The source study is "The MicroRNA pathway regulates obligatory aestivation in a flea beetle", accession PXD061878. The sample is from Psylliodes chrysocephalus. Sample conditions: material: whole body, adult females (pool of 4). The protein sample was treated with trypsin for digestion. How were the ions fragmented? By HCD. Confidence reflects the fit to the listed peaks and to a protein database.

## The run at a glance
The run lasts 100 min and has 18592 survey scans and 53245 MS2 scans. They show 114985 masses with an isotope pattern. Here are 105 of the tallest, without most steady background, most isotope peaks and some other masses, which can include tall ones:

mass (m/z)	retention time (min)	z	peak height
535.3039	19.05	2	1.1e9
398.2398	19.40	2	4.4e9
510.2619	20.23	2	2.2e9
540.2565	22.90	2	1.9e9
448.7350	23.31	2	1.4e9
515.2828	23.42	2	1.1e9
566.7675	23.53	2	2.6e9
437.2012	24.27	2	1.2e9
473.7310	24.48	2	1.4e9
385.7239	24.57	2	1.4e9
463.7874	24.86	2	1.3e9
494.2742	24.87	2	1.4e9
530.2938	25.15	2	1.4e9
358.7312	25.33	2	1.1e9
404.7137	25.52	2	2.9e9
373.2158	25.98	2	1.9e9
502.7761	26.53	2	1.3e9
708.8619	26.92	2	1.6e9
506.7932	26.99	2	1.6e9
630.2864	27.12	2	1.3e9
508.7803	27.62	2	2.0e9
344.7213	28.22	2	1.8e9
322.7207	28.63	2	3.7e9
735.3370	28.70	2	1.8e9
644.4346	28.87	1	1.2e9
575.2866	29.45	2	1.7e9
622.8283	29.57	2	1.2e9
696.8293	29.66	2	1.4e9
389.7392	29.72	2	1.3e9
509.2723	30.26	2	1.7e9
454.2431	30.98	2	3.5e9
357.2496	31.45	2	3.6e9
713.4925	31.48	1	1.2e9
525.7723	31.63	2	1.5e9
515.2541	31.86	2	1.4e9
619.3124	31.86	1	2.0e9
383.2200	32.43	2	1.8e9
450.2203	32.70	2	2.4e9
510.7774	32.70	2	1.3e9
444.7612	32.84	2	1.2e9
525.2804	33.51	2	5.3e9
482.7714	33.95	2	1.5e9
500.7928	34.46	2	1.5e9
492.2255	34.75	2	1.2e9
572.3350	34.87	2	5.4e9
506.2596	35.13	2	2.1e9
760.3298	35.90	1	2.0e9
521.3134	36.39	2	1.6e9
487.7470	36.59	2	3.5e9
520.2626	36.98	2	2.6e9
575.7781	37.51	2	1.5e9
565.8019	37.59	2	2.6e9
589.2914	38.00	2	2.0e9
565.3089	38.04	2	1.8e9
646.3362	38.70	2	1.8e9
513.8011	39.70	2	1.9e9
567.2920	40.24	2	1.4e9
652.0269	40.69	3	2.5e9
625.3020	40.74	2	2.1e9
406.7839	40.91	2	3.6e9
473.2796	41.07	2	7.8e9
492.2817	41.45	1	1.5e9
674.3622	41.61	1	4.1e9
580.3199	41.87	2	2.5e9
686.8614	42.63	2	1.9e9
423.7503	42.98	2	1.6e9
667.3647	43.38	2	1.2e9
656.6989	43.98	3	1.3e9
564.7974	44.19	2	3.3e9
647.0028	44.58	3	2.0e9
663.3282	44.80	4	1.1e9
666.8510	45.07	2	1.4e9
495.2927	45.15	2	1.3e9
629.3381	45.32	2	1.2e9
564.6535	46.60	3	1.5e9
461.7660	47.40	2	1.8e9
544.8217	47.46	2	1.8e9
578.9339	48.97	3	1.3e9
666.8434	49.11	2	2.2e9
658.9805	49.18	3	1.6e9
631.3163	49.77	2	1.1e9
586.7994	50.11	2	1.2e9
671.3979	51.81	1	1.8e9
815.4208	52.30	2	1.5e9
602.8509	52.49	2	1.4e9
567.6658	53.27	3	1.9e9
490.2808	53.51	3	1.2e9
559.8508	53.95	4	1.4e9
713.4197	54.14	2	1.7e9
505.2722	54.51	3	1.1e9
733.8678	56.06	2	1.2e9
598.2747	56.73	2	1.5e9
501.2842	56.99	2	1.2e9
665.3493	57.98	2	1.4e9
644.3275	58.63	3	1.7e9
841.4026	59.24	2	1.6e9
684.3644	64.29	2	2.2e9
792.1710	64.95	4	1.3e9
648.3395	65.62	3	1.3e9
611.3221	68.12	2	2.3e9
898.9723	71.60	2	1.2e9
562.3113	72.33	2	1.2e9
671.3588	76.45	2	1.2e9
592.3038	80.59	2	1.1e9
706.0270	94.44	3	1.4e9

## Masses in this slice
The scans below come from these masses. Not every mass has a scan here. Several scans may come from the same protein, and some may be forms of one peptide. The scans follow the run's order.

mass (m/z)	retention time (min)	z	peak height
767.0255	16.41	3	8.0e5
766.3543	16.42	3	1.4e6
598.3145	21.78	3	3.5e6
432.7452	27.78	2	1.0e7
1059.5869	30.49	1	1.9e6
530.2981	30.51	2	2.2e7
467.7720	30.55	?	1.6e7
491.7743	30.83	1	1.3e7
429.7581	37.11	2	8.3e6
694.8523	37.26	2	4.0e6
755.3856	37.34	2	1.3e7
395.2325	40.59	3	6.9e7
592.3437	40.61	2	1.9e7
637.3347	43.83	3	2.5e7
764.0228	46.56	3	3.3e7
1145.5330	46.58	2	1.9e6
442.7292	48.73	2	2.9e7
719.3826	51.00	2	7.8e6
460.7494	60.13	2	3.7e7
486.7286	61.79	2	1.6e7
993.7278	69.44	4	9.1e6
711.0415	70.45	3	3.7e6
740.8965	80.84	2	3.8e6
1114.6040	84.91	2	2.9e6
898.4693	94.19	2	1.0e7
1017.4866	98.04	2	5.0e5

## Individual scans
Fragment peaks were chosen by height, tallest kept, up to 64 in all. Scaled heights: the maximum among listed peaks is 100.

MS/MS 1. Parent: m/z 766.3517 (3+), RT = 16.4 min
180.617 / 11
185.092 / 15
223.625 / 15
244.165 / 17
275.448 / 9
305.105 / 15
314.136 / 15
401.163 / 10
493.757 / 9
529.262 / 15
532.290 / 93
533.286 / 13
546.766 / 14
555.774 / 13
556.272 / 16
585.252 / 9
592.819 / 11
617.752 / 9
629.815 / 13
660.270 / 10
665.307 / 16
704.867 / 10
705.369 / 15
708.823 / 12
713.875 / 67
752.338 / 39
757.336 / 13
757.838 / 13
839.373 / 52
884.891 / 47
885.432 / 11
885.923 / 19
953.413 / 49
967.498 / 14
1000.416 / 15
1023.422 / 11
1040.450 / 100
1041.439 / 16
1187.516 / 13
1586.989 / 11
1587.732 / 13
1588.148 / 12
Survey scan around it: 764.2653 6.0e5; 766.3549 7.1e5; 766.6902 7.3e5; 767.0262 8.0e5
Assignments: 665.307 = y6 | 752.338 = y7 | 839.373 = y8 | 953.413 = y9 | 1040.450 = y10 | 1187.516 = y11 | 884.891 = y17^2 | 185.092 = b2 | 314.136 = b3 | 401.163 = b4 | 529.262 = b5 | 555.774 = b11^2 | 1023.422 = y10-NH3 | 585.252 = y11-H2O^2 | 546.766 = b11-H2O^2 | 556.272 = b11^2 isotope
Peptide: SPESKPPATTNFSNSSSNSTEK (confidence 0.90)
Source protein: OCIA domain-containing protein (PSYICH_LOCUS5169, A0A9P0CQV3)

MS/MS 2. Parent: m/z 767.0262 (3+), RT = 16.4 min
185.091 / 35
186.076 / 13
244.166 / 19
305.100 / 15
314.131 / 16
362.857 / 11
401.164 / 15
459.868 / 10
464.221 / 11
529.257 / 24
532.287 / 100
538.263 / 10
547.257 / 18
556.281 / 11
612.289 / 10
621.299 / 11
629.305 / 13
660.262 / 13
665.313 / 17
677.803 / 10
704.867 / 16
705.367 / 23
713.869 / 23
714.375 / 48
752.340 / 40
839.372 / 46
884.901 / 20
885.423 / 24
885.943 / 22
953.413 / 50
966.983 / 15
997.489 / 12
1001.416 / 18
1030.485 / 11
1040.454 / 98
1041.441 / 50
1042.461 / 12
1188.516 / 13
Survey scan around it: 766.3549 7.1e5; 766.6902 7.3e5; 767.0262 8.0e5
Assignments: 665.313 = y6 | 752.340 = y7 | 839.372 = y8 | 953.413 = y9 | 1040.454 = y10 | 884.901 = y17^2 | 185.091 = b2 | 314.131 = b3 | 401.164 = b4 | 529.257 = b5 | 629.305 = b12^2 | 705.367 = b7-H2O | 547.257 = b11-NH3^2
Peptide: SPESKPPATTNFSNSSSNSTEK selected as M+2 (confidence 0.90)
Source protein: OCIA domain-containing protein (PSYICH_LOCUS5169, A0A9P0CQV3)

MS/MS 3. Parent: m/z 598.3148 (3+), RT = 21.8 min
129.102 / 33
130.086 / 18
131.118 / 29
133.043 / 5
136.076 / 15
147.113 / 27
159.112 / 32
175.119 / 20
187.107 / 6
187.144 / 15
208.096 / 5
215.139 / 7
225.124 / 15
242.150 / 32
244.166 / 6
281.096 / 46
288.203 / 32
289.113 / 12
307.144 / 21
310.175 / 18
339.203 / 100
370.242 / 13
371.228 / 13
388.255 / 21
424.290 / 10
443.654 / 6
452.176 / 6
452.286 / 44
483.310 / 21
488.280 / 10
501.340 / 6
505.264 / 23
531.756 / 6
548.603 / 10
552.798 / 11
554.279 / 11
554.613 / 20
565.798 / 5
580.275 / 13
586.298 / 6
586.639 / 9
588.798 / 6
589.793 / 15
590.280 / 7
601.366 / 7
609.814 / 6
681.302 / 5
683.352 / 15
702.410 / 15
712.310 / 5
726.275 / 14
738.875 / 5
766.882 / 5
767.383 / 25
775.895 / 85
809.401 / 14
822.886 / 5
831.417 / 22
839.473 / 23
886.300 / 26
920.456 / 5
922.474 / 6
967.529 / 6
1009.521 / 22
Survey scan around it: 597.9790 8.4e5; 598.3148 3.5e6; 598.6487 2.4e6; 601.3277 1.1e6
Assignments: 175.119 = y1 | 288.203 = y2 | 488.280 = y4 | 601.366 = y5 | 702.410 = y6 | 839.473 = y7 | 967.529 = y8 | 552.798 = y9^2 | 609.814 = y10^2 | 683.352 = y11^2 | 775.895 = y13^2 | 242.150 = b2 | 809.401 = b14^2 | 738.875 = y12-NH3^2 | 766.882 = y13-H2O^2 | 767.383 = y13-NH3^2 | 831.417 = y14-NH3^2 | 225.124 = b2-NH3
Peptide: LQGQFNHQHTIAEIR selected as M+1 (confidence 0.99)
Source protein: NSFL1 cofactor p47 (PSYICH_LOCUS3649, A0A9P0CI14)

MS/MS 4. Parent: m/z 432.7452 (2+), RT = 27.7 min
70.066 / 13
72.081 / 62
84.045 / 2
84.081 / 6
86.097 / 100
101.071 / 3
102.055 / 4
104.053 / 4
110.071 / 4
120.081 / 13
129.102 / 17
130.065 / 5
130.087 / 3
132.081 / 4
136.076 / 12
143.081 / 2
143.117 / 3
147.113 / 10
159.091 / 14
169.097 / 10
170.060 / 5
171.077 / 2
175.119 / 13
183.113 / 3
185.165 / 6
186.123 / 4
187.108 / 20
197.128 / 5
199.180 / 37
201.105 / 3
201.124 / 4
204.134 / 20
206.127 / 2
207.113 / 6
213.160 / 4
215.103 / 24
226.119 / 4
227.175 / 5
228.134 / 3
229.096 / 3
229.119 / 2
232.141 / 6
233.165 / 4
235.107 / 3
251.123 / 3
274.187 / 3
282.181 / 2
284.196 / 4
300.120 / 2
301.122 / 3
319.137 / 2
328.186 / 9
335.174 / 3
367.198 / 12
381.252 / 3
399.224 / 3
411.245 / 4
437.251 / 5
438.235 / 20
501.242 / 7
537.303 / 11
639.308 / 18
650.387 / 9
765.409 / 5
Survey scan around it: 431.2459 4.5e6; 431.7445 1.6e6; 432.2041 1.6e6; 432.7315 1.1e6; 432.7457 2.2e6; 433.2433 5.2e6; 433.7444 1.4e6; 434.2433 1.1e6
Assignments: 147.113 = y1 | 204.134 = y2 | 537.303 = y5 | 650.387 = y6 | 765.409 = y7 | 215.103 = b2 | 328.186 = b3 | 129.102 = y1-H2O | 130.087 = y1-NH3 | 186.123 = y2-H2O | 187.108 = a2 | 201.124 = int DL-CO | 228.134 = int IGG | 229.119 = int DL | 72.081 = V immonium | 84.081 = K-NH3 immonium | 86.097 = L/I immonium | 136.076 = Y immonium
Peptide: VDLYIGGK (confidence 0.95)
Source protein: leucine--tRNA ligase (PSYICH_LOCUS10291, A0A9P0D2H4)

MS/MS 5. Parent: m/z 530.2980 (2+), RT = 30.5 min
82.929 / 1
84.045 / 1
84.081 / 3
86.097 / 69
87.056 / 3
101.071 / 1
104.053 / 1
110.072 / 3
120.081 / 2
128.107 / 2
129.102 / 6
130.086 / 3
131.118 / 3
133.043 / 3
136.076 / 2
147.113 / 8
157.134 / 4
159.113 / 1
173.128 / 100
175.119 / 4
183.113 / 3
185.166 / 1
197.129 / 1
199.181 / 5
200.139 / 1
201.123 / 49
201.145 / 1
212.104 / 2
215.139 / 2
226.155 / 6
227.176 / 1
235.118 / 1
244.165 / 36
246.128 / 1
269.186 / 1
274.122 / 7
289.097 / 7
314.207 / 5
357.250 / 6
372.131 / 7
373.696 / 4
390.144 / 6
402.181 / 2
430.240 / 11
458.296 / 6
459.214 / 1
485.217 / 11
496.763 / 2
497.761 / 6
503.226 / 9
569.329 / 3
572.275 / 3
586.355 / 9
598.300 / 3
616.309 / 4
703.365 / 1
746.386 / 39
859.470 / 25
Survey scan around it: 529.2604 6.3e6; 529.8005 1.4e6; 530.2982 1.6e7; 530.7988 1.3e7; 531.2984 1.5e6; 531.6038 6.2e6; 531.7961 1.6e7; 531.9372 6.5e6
Assignments: 147.113 = y1 | 244.165 = y2 | 357.250 = y3 | 458.296 = y4 | 586.355 = y5 | 746.386 = y6 | 373.696 = y6^2 | 859.470 = y7 | 430.240 = y7^2 | 201.123 = b2 | 314.207 = b3 | 129.102 = y1-H2O | 130.086 = y1-NH3 | 226.155 = y2-H2O | 569.329 = y5-NH3 | 183.113 = b2-H2O | 173.128 = a2 | 197.129 = int TL-H2O | 199.181 = int LI-CO | 215.139 = int TL | 227.176 = int LI | 246.128 = int IC[Carbamidomethyl]-CO | 274.122 = int IC[Carbamidomethyl] | 289.097 = int C[Carbamidomethyl]Q | 372.131 = int C[Carbamidomethyl]QT-H2O | 390.144 = int C[Carbamidomethyl]QT | 402.181 = int IC[Carbamidomethyl]Q | 503.226 = int IC[Carbamidomethyl]QT | 84.045 = Q-NH3 immonium | 84.081 = K-NH3 immonium | 86.097 = L/I immonium | 101.071 = Q immonium | 133.043 = C(cam) immonium
Peptide: SLIC[Carbamidomethyl]QTLPK (confidence 0.99)
Source protein: Uncharacterized protein (PSYICH_LOCUS2602, A0A9P0CJT7)

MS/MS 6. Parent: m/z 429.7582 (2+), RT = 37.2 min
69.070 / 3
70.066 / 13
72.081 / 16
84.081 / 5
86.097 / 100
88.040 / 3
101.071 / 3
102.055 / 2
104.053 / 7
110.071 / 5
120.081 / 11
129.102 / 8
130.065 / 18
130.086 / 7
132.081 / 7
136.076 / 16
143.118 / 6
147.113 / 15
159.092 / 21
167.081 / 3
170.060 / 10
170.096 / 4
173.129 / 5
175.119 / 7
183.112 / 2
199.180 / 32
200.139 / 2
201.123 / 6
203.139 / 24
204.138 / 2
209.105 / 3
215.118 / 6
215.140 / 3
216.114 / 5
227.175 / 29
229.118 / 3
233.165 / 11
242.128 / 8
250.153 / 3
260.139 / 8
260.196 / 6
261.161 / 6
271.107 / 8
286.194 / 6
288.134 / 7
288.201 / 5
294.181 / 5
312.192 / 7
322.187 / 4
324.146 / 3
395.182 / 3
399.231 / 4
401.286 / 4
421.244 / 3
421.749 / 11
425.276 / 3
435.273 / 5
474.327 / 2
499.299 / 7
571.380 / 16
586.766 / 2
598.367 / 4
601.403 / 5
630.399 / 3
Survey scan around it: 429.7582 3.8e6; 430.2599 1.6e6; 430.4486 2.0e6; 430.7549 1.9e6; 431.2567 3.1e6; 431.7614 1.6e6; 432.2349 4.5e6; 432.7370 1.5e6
Assignments: 147.113 = y1 | 260.196 = y2 | 474.327 = y4 | 571.380 = y5 | 286.194 = y5^2 | 288.134 = b2 | 129.102 = y1-H2O | 130.086 = y1-NH3 | 260.139 = a2 | 421.244 = parent-NH3^2 | 294.181 = int PTL-H2O | 312.192 = int PTL | 425.276 = int PTLL | 70.066 = P immonium | 84.081 = K-NH3 immonium | 86.097 = L/I immonium | 159.092 = W immonium
Peptide: WTPTLLK (confidence 0.90)
Source protein: Aldehyde dehydrogenase domain-containing protein (PSYICH_LOCUS13469, A0A9P0GKT8)

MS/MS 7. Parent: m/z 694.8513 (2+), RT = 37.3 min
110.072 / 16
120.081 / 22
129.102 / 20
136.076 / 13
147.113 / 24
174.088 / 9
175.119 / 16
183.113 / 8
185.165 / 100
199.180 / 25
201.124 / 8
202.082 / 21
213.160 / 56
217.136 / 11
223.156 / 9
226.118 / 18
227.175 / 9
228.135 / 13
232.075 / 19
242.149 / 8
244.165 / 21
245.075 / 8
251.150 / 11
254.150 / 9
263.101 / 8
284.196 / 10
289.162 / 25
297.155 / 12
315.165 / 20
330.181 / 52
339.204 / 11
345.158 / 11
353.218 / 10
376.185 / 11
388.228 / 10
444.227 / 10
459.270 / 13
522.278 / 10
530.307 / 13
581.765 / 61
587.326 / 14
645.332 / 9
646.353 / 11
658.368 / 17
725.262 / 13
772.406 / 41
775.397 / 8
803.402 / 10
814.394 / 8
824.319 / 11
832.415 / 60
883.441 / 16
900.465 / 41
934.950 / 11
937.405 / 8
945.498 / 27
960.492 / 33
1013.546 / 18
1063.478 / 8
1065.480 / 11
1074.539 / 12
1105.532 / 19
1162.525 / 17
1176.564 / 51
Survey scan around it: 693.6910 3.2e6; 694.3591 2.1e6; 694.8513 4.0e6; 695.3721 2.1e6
Assignments: 147.113 = y1 | 725.262 = y5 | 824.319 = y6 | 937.405 = y7 | 1065.480 = y9 | 1162.525 = y10 | 581.765 = y10^2 | 227.175 = b2 | 129.102 = y1-H2O | 199.180 = a2
Peptide: ILPGALVC[Carbamidomethyl]EEC[Carbamidomethyl]K (confidence 0.80)
Source protein: Dynactin subunit 6 (PSYICH_LOCUS14935, A0A9P0GLF5), if the peptide is right

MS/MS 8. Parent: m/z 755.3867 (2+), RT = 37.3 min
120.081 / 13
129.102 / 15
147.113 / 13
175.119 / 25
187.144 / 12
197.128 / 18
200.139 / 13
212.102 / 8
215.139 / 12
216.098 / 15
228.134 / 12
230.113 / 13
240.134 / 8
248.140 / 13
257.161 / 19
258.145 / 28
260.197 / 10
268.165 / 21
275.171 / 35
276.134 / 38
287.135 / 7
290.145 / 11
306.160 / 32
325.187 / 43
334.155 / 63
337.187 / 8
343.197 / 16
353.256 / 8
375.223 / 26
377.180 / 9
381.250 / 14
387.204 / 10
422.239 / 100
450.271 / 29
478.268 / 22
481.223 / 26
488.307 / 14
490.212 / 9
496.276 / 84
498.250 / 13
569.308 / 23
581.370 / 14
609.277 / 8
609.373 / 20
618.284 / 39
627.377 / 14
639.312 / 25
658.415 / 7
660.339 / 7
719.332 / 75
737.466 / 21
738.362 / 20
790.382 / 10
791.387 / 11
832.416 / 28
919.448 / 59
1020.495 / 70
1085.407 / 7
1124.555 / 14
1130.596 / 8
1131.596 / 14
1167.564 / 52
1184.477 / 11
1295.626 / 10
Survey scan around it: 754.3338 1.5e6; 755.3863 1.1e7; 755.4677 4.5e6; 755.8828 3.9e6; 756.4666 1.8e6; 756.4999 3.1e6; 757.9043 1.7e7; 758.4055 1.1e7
Assignments: 175.119 = y1 | 290.145 = y2 | 618.284 = y6 | 719.332 = y7 | 832.416 = y8 | 919.448 = y9 | 1020.495 = y10 | 1167.564 = y11 | 1295.626 = y12 | 215.139 = b2 | 343.197 = b3 | 639.312 = y12-H2O^2 | 197.128 = b2-H2O | 325.187 = b3-H2O | 660.339 = b6-H2O | 187.144 = a2 | 212.102 = int TGA-H2O | 230.113 = int TGA | 377.180 = int TQF | 120.081 = F immonium
Peptide: LTQFTSITGAAEDR (confidence 0.90)
Source protein: NSFL1 cofactor p47 (PSYICH_LOCUS3649, A0A9P0CI14)

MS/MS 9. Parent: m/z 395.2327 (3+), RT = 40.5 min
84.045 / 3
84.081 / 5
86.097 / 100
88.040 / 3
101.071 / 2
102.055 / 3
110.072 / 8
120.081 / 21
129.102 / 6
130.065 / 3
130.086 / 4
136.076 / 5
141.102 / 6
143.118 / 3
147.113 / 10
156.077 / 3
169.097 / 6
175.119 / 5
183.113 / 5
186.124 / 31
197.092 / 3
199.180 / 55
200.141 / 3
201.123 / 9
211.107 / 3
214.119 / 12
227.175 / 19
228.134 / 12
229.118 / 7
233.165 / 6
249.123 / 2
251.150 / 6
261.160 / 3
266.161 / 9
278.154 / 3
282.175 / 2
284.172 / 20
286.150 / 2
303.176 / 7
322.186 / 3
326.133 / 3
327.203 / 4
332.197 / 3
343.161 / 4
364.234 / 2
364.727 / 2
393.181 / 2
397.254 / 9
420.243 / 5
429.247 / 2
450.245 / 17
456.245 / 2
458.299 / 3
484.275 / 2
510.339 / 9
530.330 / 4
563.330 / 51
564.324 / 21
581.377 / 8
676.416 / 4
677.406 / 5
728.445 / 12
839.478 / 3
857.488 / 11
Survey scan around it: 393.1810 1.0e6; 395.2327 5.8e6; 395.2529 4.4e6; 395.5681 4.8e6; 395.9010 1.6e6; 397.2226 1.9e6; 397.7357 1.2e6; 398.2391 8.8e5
Assignments: 147.113 = y1 | 284.172 = y2 | 397.254 = y3 | 510.339 = y4 | 581.377 = y5 | 728.445 = y6 | 364.727 = y6^2 | 857.488 = y7 | 429.247 = y7^2 | 228.134 = b2 | 327.203 = b3 | 456.245 = b4 | 129.102 = y1-H2O | 130.086 = y1-NH3 | 266.161 = y2-H2O | 839.478 = y7-H2O | 420.243 = y7-H2O^2 | 211.107 = b2-NH3 | 200.141 = a2 | 186.124 = int NV-CO | 199.180 = int LI-CO | 201.123 = int VE-CO | 214.119 = int NV | 227.175 = int LI | 229.118 = int VE | 251.150 = int IH | 332.197 = int FAL | 343.161 = int NVE | 364.234 = int LIH | 84.045 = E-H2O immonium | 84.081 = K-NH3 immonium | 86.097 = L/I immonium | 102.055 = E immonium | 110.072 = H immonium | 120.081 = F immonium
Peptide: INVEFALIHK (confidence 0.90) / LNVEFALIHK (confidence 0.05)
Source protein: ribose-phosphate diphosphokinase (PSYICH_LOCUS4971, A0A9P0CKQ8)

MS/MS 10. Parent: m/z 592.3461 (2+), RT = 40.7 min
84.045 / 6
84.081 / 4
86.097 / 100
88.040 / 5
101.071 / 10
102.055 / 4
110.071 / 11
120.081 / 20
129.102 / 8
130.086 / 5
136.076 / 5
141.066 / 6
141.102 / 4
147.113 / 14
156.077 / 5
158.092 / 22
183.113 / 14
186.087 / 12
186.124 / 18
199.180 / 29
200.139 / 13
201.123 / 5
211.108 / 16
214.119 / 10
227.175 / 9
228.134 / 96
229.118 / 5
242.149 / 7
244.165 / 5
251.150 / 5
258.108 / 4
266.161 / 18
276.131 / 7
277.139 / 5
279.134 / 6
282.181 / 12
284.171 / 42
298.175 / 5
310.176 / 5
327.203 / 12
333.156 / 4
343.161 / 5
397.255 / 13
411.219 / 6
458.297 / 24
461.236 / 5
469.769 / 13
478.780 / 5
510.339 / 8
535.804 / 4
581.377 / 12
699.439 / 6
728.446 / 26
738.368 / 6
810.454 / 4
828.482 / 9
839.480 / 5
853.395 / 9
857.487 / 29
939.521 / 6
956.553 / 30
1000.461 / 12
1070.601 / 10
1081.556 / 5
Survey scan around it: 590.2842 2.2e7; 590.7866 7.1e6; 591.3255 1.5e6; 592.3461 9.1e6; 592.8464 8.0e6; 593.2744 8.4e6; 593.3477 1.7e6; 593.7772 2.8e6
The same neutral mass as scan 9, in a different charge state and at about the same time. Shared peaks include scan 9's b3, y1, y2, y3, y4, y5, y6 and y7.
Assignments: 147.113 = y1 | 284.171 = y2 | 397.255 = y3 | 510.339 = y4 | 581.377 = y5 | 728.446 = y6 | 857.487 = y7 | 956.553 = y8 | 478.780 = y8^2 | 1070.601 = y9 | 535.804 = y9^2 | 228.134 = b2 | 327.203 = b3 | 129.102 = y1-H2O | 130.086 = y1-NH3 | 266.161 = y2-H2O | 839.480 = y7-H2O | 939.521 = y8-NH3 | 211.108 = b2-NH3 | 310.176 = b3-NH3 | 200.139 = a2 | 186.124 = int NV-CO | 199.180 = int LI-CO | 201.123 = int VE-CO | 214.119 = int NV | 227.175 = int LI | 229.118 = int VE | 251.150 = int IH | 343.161 = int NVE | 461.236 = int EFAL | 84.045 = E-H2O immonium | 84.081 = K-NH3 immonium | 86.097 = L/I immonium | 102.055 = E immonium | 110.071 = H immonium | 120.081 = F immonium
Peptide: INVEFALIHK (confidence 0.90) / LNVEFALIHK (confidence 0.05)
Source protein: ribose-phosphate diphosphokinase (PSYICH_LOCUS4971, A0A9P0CKQ8)
Probable co-eluting peptide: NAFDTFDVEK (2+, m/z 593.27): 186.087 = b2 | 333.156 = b3 | 738.368 = y6 | 853.395 = y7 | 1000.461 = y8

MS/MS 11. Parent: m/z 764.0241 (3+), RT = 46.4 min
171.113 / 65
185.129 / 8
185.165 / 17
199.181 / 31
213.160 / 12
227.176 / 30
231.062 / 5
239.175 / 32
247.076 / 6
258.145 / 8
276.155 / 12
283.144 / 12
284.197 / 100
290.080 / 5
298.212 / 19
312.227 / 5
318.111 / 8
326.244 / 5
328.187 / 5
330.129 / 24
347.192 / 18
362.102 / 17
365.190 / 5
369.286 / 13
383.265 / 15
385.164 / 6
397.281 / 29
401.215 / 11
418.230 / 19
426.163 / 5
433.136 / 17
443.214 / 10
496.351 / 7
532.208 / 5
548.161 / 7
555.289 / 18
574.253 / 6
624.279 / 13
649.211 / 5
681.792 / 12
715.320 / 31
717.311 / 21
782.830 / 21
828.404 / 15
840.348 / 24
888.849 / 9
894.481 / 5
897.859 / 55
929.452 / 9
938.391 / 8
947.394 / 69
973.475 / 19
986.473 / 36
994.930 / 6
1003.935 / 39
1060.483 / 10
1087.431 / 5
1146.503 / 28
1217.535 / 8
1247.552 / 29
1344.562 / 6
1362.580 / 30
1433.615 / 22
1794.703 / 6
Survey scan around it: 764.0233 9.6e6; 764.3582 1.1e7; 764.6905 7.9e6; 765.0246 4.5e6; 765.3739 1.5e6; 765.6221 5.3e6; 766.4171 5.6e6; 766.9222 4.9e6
Assignments: 276.155 = y2 | 347.192 = y3 | 418.230 = y4 | 555.289 = y5 | 715.320 = y6 | 828.404 = y7 | 929.452 = y8 | 986.473 = y9 | 1146.503 = y10 | 1247.552 = y11 | 624.279 = y11^2 | 1362.580 = y12 | 681.792 = y12^2 | 1433.615 = y13 | 717.311 = y13^2 | 782.830 = y14^2 | 840.348 = y15^2 | 1794.703 = y16 | 897.859 = y16^2 | 947.394 = y17^2 | 1003.935 = y18^2 | 1060.483 = y19^2 | 171.113 = b2 | 284.197 = b3 | 397.281 = b4 | 496.351 = b5 | 258.145 = y2-H2O | 1344.562 = y12-H2O | 888.849 = y16-H2O^2 | 938.391 = y17-H2O^2 | 994.930 = y18-H2O^2 | 369.286 = a4 | 185.129 = int AI | 185.165 = int LV-CO | 199.181 = int IL-CO | 213.160 = int LV | 227.176 = int IL | 231.062 = int DD | 247.076 = int DM | 298.212 = int AIL | 318.111 = int DMA | 326.244 = int ILV | 328.187 = int LVD | 330.129 = int VDD | 362.102 = int DDM | 433.136 = int DDMA | 443.214 = int LVDD
Peptide: VAILVDDMADTC[Carbamidomethyl]GTIC[Carbamidomethyl]HAAEK (confidence 0.99)
Source protein: ribose-phosphate diphosphokinase (PSYICH_LOCUS4971, A0A9P0CKQ8)

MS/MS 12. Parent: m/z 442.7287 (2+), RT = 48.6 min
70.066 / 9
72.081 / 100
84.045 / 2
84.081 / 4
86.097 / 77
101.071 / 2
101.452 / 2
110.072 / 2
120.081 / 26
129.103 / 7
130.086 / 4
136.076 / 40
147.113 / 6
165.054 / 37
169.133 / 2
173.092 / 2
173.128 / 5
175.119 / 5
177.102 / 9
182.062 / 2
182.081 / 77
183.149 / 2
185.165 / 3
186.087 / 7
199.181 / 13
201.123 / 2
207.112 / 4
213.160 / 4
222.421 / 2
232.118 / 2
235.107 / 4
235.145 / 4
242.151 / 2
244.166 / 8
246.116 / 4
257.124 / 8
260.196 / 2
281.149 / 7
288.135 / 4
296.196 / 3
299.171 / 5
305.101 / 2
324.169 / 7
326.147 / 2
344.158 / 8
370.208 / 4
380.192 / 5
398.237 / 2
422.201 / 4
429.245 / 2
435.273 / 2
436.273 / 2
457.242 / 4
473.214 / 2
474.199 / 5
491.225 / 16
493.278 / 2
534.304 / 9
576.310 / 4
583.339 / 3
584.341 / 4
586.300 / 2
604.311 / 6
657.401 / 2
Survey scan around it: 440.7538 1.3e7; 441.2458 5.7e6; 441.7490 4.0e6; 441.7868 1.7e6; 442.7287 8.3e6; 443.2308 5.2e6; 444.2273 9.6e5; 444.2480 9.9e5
Assignments: none
Peptide: no reliable match

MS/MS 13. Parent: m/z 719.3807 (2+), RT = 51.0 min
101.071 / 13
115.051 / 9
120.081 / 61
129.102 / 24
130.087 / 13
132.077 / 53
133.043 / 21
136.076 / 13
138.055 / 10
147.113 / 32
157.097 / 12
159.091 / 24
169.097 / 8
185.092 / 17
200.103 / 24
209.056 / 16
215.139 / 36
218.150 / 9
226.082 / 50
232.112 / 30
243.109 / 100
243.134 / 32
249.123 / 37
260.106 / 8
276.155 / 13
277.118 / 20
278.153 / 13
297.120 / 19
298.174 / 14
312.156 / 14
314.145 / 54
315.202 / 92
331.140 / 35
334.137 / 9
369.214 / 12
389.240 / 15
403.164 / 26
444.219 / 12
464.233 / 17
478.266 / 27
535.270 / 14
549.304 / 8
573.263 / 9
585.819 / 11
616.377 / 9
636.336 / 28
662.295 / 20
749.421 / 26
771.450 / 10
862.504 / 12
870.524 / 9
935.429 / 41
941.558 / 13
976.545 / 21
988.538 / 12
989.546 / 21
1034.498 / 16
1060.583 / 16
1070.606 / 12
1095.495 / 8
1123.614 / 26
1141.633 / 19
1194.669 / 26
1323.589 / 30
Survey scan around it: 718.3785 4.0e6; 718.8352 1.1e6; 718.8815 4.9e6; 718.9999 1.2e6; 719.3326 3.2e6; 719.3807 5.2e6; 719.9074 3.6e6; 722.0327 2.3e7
Assignments: 147.113 = y1 | 218.150 = y2 | 315.202 = y3 | 478.266 = y4 | 549.304 = y5 | 636.336 = y6 | 749.421 = y7 | 862.504 = y8 | 976.545 = y9 | 1123.614 = y10 | 243.109 = b2 | 314.145 = b3 | 129.102 = y1-H2O | 130.087 = y1-NH3 | 298.174 = y3-NH3 | 226.082 = b2-NH3 | 297.120 = b3-NH3 | 169.097 = int PA | 200.103 = int QA | 101.071 = Q immonium | 120.081 = F immonium | 136.076 = Y immonium
Peptide: NQAFNLLSAYPAK selected as M+1 (confidence 0.99)
Source protein: NSFL1 cofactor p47 (PSYICH_LOCUS3649, A0A9P0CI14)

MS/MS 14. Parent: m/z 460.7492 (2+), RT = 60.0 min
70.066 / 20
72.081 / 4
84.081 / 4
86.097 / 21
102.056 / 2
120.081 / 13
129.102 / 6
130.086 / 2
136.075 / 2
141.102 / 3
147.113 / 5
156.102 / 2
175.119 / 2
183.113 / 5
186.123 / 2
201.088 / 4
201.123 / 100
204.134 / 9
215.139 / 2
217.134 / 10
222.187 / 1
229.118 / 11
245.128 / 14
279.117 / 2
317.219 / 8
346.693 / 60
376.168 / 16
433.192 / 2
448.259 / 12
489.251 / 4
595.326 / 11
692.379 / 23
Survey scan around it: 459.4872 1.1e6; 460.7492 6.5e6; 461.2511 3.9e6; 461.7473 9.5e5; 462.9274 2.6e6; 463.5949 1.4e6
Assignments: 147.113 = y1 | 204.134 = y2 | 317.219 = y3 | 448.259 = y4 | 595.326 = y5 | 692.379 = y6 | 346.693 = y6^2 | 229.118 = b2 | 129.102 = y1-H2O | 130.086 = y1-NH3 | 186.123 = y2-H2O | 201.123 = a2 | 217.134 = int PF-CO | 245.128 = int PF | 279.117 = int FM | 376.168 = int PFM | 489.251 = int LPFM | 70.066 = P immonium | 84.081 = K-NH3 immonium | 86.097 = L/I immonium | 120.081 = F immonium
Peptide: DLPFMIGK (confidence 0.85) / DLPFMLGK (confidence 0.10)
Source protein: Uncharacterized protein (PSYICH_LOCUS2602, A0A9P0CJT7)

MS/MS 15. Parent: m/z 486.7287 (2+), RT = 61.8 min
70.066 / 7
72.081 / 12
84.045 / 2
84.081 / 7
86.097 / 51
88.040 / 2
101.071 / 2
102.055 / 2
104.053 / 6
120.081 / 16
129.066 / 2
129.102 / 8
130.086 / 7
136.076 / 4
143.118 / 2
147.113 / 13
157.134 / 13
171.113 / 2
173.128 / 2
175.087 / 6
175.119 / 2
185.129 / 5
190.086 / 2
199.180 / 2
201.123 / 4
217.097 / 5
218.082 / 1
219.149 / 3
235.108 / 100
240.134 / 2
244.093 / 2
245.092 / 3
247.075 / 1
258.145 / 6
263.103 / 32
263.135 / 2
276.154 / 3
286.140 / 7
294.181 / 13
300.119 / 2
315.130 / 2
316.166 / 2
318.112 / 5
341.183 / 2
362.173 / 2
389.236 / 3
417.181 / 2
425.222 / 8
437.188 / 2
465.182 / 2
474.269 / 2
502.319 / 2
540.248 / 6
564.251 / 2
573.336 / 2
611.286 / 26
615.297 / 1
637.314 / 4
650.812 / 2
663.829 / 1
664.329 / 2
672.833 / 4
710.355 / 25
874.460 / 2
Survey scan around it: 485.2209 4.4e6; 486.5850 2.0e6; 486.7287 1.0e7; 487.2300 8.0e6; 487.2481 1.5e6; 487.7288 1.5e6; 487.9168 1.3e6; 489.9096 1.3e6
Assignments: 147.113 = y1 | 294.181 = y2 | 425.222 = y3 | 540.248 = y4 | 611.286 = y5 | 710.355 = y6 | 263.103 = b2 | 362.173 = b3 | 129.102 = y1-H2O | 130.086 = y1-NH3 | 245.092 = b2-H2O | 88.040 = a1 | 235.108 = a2 | 143.118 = int VA-CO | 171.113 = int VA | 247.075 = int DM | 286.140 = int VAD | 318.112 = int ADM | 417.181 = int VADM | 465.182 = int ADMF | 72.081 = V immonium | 84.081 = K-NH3 immonium | 104.053 = M immonium | 120.081 = F immonium
Peptide: DFVADMFK (confidence 0.99)
Source protein: NSFL1 cofactor p47 (PSYICH_LOCUS3649, A0A9P0CI14)

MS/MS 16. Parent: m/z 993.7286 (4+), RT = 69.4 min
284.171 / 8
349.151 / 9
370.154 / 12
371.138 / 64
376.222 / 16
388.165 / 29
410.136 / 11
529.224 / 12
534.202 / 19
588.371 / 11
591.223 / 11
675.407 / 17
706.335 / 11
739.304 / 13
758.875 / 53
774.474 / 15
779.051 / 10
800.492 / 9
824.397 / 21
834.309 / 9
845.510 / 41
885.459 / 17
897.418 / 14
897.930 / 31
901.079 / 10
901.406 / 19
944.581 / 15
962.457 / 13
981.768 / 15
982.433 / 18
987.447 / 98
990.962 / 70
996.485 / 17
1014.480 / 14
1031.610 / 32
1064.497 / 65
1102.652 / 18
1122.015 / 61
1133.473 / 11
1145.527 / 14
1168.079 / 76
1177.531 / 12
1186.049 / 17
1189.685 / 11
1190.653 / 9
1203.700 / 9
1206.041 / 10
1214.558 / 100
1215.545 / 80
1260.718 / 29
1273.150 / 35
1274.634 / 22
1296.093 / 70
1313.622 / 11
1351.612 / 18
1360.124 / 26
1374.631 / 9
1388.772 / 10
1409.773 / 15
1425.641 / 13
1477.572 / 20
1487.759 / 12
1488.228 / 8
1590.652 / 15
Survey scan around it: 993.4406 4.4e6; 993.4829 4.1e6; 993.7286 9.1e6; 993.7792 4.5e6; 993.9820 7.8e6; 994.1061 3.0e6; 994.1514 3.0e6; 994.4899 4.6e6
Assignments: 284.171 = y2 | 885.459 = y8 | 1014.480 = y9 | 1145.527 = y10 | 1374.631 = y12 | 1168.079 = y22^2 | 779.051 = y22^3 | 1273.150 = y24^2 | 376.222 = b3 | 897.418 = b7 | 996.485 = b8 | 1425.641 = b12
Peptide: LVYMDFQVGDEQPLPGVGEHATVLTQMESSAQDIHK selected as M+2 (confidence 0.85) / LVYMDFQVGDEQ[Deamidated]PLPGVGEHATVLTQMESSAQDIHK selected as M+1 (confidence 0.05)
Source protein: GOLD domain-containing protein (PSYICH_LOCUS14674, A0A9P0GML6)

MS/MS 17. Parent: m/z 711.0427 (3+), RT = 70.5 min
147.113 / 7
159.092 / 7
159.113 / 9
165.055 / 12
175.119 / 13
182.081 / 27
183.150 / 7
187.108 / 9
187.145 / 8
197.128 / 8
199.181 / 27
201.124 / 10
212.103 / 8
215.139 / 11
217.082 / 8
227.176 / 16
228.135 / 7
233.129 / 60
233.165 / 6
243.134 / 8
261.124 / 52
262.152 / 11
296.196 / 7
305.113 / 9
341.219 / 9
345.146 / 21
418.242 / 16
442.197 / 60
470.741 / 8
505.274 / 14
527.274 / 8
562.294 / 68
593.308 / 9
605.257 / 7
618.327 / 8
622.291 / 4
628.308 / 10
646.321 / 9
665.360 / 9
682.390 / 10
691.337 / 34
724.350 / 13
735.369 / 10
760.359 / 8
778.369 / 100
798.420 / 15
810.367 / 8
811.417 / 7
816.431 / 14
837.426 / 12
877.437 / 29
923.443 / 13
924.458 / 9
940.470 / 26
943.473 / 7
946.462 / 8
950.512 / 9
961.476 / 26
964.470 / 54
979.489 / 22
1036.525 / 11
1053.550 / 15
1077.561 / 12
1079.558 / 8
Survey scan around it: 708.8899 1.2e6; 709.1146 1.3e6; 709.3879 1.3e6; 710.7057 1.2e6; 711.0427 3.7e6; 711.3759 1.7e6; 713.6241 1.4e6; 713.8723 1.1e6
Assignments: 175.119 = y1 | 262.152 = y2 | 418.242 = y4 | 505.274 = y5 | 562.294 = y6 | 691.337 = y7 | 778.369 = y8 | 877.437 = y9 | 964.470 = y10 | 1077.561 = y11 | 227.176 = b2 | 341.219 = b3 | 682.390 = b7 | 940.470 = b9 | 1053.550 = b10 | 760.359 = y8-H2O | 946.462 = y10-H2O | 943.473 = y19-H2O^2 | 665.360 = b7-NH3 | 923.443 = b9-NH3 | 1036.525 = b10-NH3 | 199.181 = a2 | 159.113 = int SV-CO | 187.108 = int SV | 201.124 = int LS | 215.139 = int EL-CO | 217.082 = int SE | 228.135 = int LN | 243.134 = int EL
Peptide: LLNAGNVEELLSVSEGSGVSR selected as M+1 (confidence 0.99)
Source protein: RAP domain-containing protein (PSYICH_LOCUS3204, A0A9P0G4P3)

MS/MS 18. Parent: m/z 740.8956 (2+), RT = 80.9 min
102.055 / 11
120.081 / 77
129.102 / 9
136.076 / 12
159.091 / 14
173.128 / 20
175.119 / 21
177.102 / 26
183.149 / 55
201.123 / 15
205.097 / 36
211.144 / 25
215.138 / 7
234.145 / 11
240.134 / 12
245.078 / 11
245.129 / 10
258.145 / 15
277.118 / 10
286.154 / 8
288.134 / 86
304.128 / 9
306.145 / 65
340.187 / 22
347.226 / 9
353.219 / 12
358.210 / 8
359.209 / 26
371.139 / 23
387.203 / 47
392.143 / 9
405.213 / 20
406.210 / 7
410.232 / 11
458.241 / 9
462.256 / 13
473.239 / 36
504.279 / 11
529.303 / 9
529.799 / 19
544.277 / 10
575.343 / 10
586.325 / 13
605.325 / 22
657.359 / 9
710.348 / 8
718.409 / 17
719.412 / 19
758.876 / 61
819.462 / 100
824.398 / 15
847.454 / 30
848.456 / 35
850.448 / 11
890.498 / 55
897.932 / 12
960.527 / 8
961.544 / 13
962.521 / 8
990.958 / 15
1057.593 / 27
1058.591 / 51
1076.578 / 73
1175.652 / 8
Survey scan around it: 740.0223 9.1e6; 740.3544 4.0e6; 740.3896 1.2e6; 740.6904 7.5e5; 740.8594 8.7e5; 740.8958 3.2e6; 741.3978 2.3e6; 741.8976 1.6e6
Assignments: 234.145 = y2 | 347.226 = y3 | 462.256 = y4 | 575.343 = y5 | 819.462 = y7 | 410.232 = y7^2 | 890.498 = y8 | 1076.578 = y9 | 1175.652 = y10 | 205.097 = b2 | 306.145 = b3 | 405.213 = b4 | 129.102 = y1-H2O | 288.134 = b3-H2O | 387.203 = b4-H2O | 177.102 = a2 | 173.128 = int TV-CO | 201.123 = int TV | 245.129 = int PF | 286.154 = int VW | 358.210 = int PFL | 458.241 = int TVWA | 473.239 = int PFLD | 586.325 = int PFLDI | 120.081 = F immonium | 159.091 = W immonium
Peptide: GFTVWAPFLDISK (confidence 0.99)
Source protein: WD repeat-containing protein 7 (PSYICH_LOCUS11457, A0A9P0GC98)
Probable co-eluting peptide: SSFESMFDEVPIELTVTER (3+, m/z 739.35): 175.119 = y1 | 504.279 = y4 | 605.325 = y5 | 718.409 = y6 | 847.454 = y7 | 1057.593 = y9

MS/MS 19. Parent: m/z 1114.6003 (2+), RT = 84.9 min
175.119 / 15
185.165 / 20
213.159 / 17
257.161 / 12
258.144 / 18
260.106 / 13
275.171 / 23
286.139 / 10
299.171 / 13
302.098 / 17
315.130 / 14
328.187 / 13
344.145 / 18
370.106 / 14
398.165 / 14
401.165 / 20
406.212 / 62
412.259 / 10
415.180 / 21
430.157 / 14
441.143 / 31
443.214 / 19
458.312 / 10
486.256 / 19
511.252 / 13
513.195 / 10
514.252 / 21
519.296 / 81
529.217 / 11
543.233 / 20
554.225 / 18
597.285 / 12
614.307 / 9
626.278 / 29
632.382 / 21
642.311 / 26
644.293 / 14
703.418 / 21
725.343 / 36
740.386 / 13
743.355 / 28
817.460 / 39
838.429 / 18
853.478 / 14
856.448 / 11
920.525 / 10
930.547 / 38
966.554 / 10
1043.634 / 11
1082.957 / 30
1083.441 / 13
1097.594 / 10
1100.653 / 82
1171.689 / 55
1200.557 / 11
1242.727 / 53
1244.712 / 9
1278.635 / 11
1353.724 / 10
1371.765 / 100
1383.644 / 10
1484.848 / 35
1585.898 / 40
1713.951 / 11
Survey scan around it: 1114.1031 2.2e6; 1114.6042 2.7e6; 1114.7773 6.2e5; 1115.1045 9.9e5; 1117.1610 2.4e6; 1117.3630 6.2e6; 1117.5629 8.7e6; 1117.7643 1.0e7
Assignments: 275.171 = y2 | 406.212 = y3 | 519.296 = y4 | 632.382 = y5 | 703.418 = y6 | 817.460 = y7 | 930.547 = y8 | 1043.634 = y9 | 1100.653 = y10 | 1171.689 = y11 | 1242.727 = y12 | 1371.765 = y13 | 1484.848 = y14 | 1585.898 = y15 | 1713.951 = y16 | 213.159 = b2 | 328.187 = b3 | 443.214 = b4 | 514.252 = b5 | 642.311 = b6 | 743.355 = b7 | 856.448 = b8 | 257.161 = y2-H2O | 258.144 = y2-NH3 | 725.343 = b7-H2O | 838.429 = b8-H2O | 185.165 = a2 | 486.256 = a5 | 260.106 = int MQ | 299.171 = int LNA | 302.098 = int DDA | 315.130 = int DAQ | 344.145 = int LDD | 412.259 = int LLNA | 415.180 = int LDDA | 430.157 = int DDAQ
Peptide: VLDDAQTIEAAGLLNAIIMQK selected as M+1 (confidence 0.99)
Source protein: NSFL1 cofactor p47 (PSYICH_LOCUS3649, A0A9P0CI14)

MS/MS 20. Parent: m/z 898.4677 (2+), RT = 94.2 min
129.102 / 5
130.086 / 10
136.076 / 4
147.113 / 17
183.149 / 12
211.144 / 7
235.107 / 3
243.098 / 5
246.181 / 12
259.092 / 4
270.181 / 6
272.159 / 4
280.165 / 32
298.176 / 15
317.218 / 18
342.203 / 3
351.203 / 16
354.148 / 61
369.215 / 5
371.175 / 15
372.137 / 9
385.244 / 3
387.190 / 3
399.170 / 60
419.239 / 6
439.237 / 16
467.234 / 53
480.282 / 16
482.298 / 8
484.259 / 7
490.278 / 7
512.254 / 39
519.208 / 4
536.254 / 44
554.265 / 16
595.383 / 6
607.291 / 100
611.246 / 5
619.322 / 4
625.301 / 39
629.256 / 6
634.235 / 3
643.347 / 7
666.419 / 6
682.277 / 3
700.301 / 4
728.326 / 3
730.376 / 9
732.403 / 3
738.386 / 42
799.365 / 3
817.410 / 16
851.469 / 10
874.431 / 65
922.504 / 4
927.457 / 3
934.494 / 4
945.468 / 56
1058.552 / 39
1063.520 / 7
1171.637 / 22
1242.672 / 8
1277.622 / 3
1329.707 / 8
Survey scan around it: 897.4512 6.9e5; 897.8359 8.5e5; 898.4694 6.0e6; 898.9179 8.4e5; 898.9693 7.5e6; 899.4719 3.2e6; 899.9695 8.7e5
Assignments: 147.113 = y1 | 246.181 = y2 | 317.218 = y3 | 480.282 = y4 | 643.347 = y5 | 730.376 = y6 | 817.410 = y7 | 874.431 = y8 | 945.468 = y9 | 1058.552 = y10 | 1171.637 = y11 | 1242.672 = y12 | 1329.707 = y13 | 354.148 = b3 | 467.234 = b4 | 554.265 = b5 | 625.301 = b6 | 738.386 = b7 | 851.469 = b8 | 922.504 = b9 | 129.102 = y1-H2O | 130.086 = y1-NH3 | 927.457 = y9-H2O | 536.254 = b5-H2O | 607.291 = b6-H2O | 439.237 = a4 | 183.149 = int LP-CO | 211.144 = int LP | 235.107 = int YA | 272.159 = int LSA | 280.165 = int PLS-H2O | 298.176 = int PLS | 369.215 = int PLSA | 385.244 = int LSAL | 482.298 = int PLSAL | 595.383 = int PLSALL | 136.076 = Y immonium
Peptide: C[Pyro-carbamidomethyl]LPLSALLAGSSYYAVK (confidence 0.70)
Source protein: OCIA domain-containing protein (PSYICH_LOCUS5169, A0A9P0CQV3), if the peptide is right

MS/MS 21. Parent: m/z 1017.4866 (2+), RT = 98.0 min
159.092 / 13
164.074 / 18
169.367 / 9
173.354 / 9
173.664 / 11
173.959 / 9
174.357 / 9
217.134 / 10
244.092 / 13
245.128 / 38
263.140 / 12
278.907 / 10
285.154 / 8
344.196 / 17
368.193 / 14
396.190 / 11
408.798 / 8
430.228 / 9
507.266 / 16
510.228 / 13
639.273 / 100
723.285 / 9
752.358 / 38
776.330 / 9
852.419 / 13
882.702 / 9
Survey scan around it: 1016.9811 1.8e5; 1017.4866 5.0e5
Assignments: none
Peptide: no peptide assigned

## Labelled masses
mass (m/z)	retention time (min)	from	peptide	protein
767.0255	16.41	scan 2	SPESKPPATTNFSNSSSNSTEK selected as M+2	OCIA domain-containing protein (A0A9P0CQV3)
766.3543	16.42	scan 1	SPESKPPATTNFSNSSSNSTEK	OCIA domain-containing protein (A0A9P0CQV3)
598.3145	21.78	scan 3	LQGQFNHQHTIAEIR selected as M+1	NSFL1 cofactor p47 (A0A9P0CI14)
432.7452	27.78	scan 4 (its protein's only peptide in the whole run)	VDLYIGGK	leucine--tRNA ligase (A0A9P0D2H4) (rests on one peptide)
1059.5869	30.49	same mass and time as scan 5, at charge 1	SLIC[Carbamidomethyl]QTLPK	Uncharacterized protein (A0A9P0CJT7)
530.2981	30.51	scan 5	SLIC[Carbamidomethyl]QTLPK	Uncharacterized protein (A0A9P0CJT7)
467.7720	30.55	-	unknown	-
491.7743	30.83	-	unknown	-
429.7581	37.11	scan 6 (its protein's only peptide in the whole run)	WTPTLLK	Aldehyde dehydrogenase domain-containing protein (A0A9P0GKT8) (rests on one peptide)
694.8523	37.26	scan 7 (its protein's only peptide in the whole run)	ILPGALVC[Carbamidomethyl]EEC[Carbamidomethyl]K (uncertain)	Dynactin subunit 6 (A0A9P0GLF5), if the peptide is right (rests on one peptide)
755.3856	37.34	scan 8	LTQFTSITGAAEDR	NSFL1 cofactor p47 (A0A9P0CI14)
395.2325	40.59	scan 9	INVEFALIHK	ribose-phosphate diphosphokinase (A0A9P0CKQ8)
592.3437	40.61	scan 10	INVEFALIHK	ribose-phosphate diphosphokinase (A0A9P0CKQ8)
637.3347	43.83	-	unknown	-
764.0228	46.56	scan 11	VAILVDDMADTC[Carbamidomethyl]GTIC[Carbamidomethyl]HAAEK	ribose-phosphate diphosphokinase (A0A9P0CKQ8)
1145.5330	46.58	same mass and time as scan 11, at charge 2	VAILVDDMADTC[Carbamidomethyl]GTIC[Carbamidomethyl]HAAEK	ribose-phosphate diphosphokinase (A0A9P0CKQ8)
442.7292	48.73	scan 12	unknown	-
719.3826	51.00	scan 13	NQAFNLLSAYPAK selected as M+1	NSFL1 cofactor p47 (A0A9P0CI14)
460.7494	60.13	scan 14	DLPFMIGK	Uncharacterized protein (A0A9P0CJT7)
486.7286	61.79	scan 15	DFVADMFK	NSFL1 cofactor p47 (A0A9P0CI14)
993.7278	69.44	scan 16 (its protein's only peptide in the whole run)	LVYMDFQVGDEQPLPGVGEHATVLTQMESSAQDIHK selected as M+2	GOLD domain-containing protein (A0A9P0GML6) (rests on one peptide)
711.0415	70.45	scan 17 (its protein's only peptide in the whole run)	LLNAGNVEELLSVSEGSGVSR selected as M+1	RAP domain-containing protein (A0A9P0G4P3) (rests on one peptide)
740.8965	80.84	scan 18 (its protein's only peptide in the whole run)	GFTVWAPFLDISK	WD repeat-containing protein 7 (A0A9P0GC98) (rests on one peptide)
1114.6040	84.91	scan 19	VLDDAQTIEAAGLLNAIIMQK selected as M+1	NSFL1 cofactor p47 (A0A9P0CI14)
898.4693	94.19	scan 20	C[Pyro-carbamidomethyl]LPLSALLAGSSYYAVK (uncertain)	OCIA domain-containing protein (A0A9P0CQV3), if the peptide is right
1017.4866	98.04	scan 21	unknown	-

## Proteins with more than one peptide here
- Scans 3, 8, 13, 15 and 19: 5 peptides of NSFL1 cofactor p47 (PSYICH_LOCUS3649, A0A9P0CI14). These scans cover residues 8-21, 121-128, 304-318 and 330-363 of its 365 residues.
- Scans 5 and 14: 2 peptides of Uncharacterized protein (PSYICH_LOCUS2602, A0A9P0CJT7). These scans cover residues 110-117 and 171-179 of its 222 residues.
- Scans 9, 10 and 11: 2 peptides of ribose-phosphate diphosphokinase (PSYICH_LOCUS4971, A0A9P0CKQ8). These scans cover residues 253-262 and 283-303 of its 386 residues.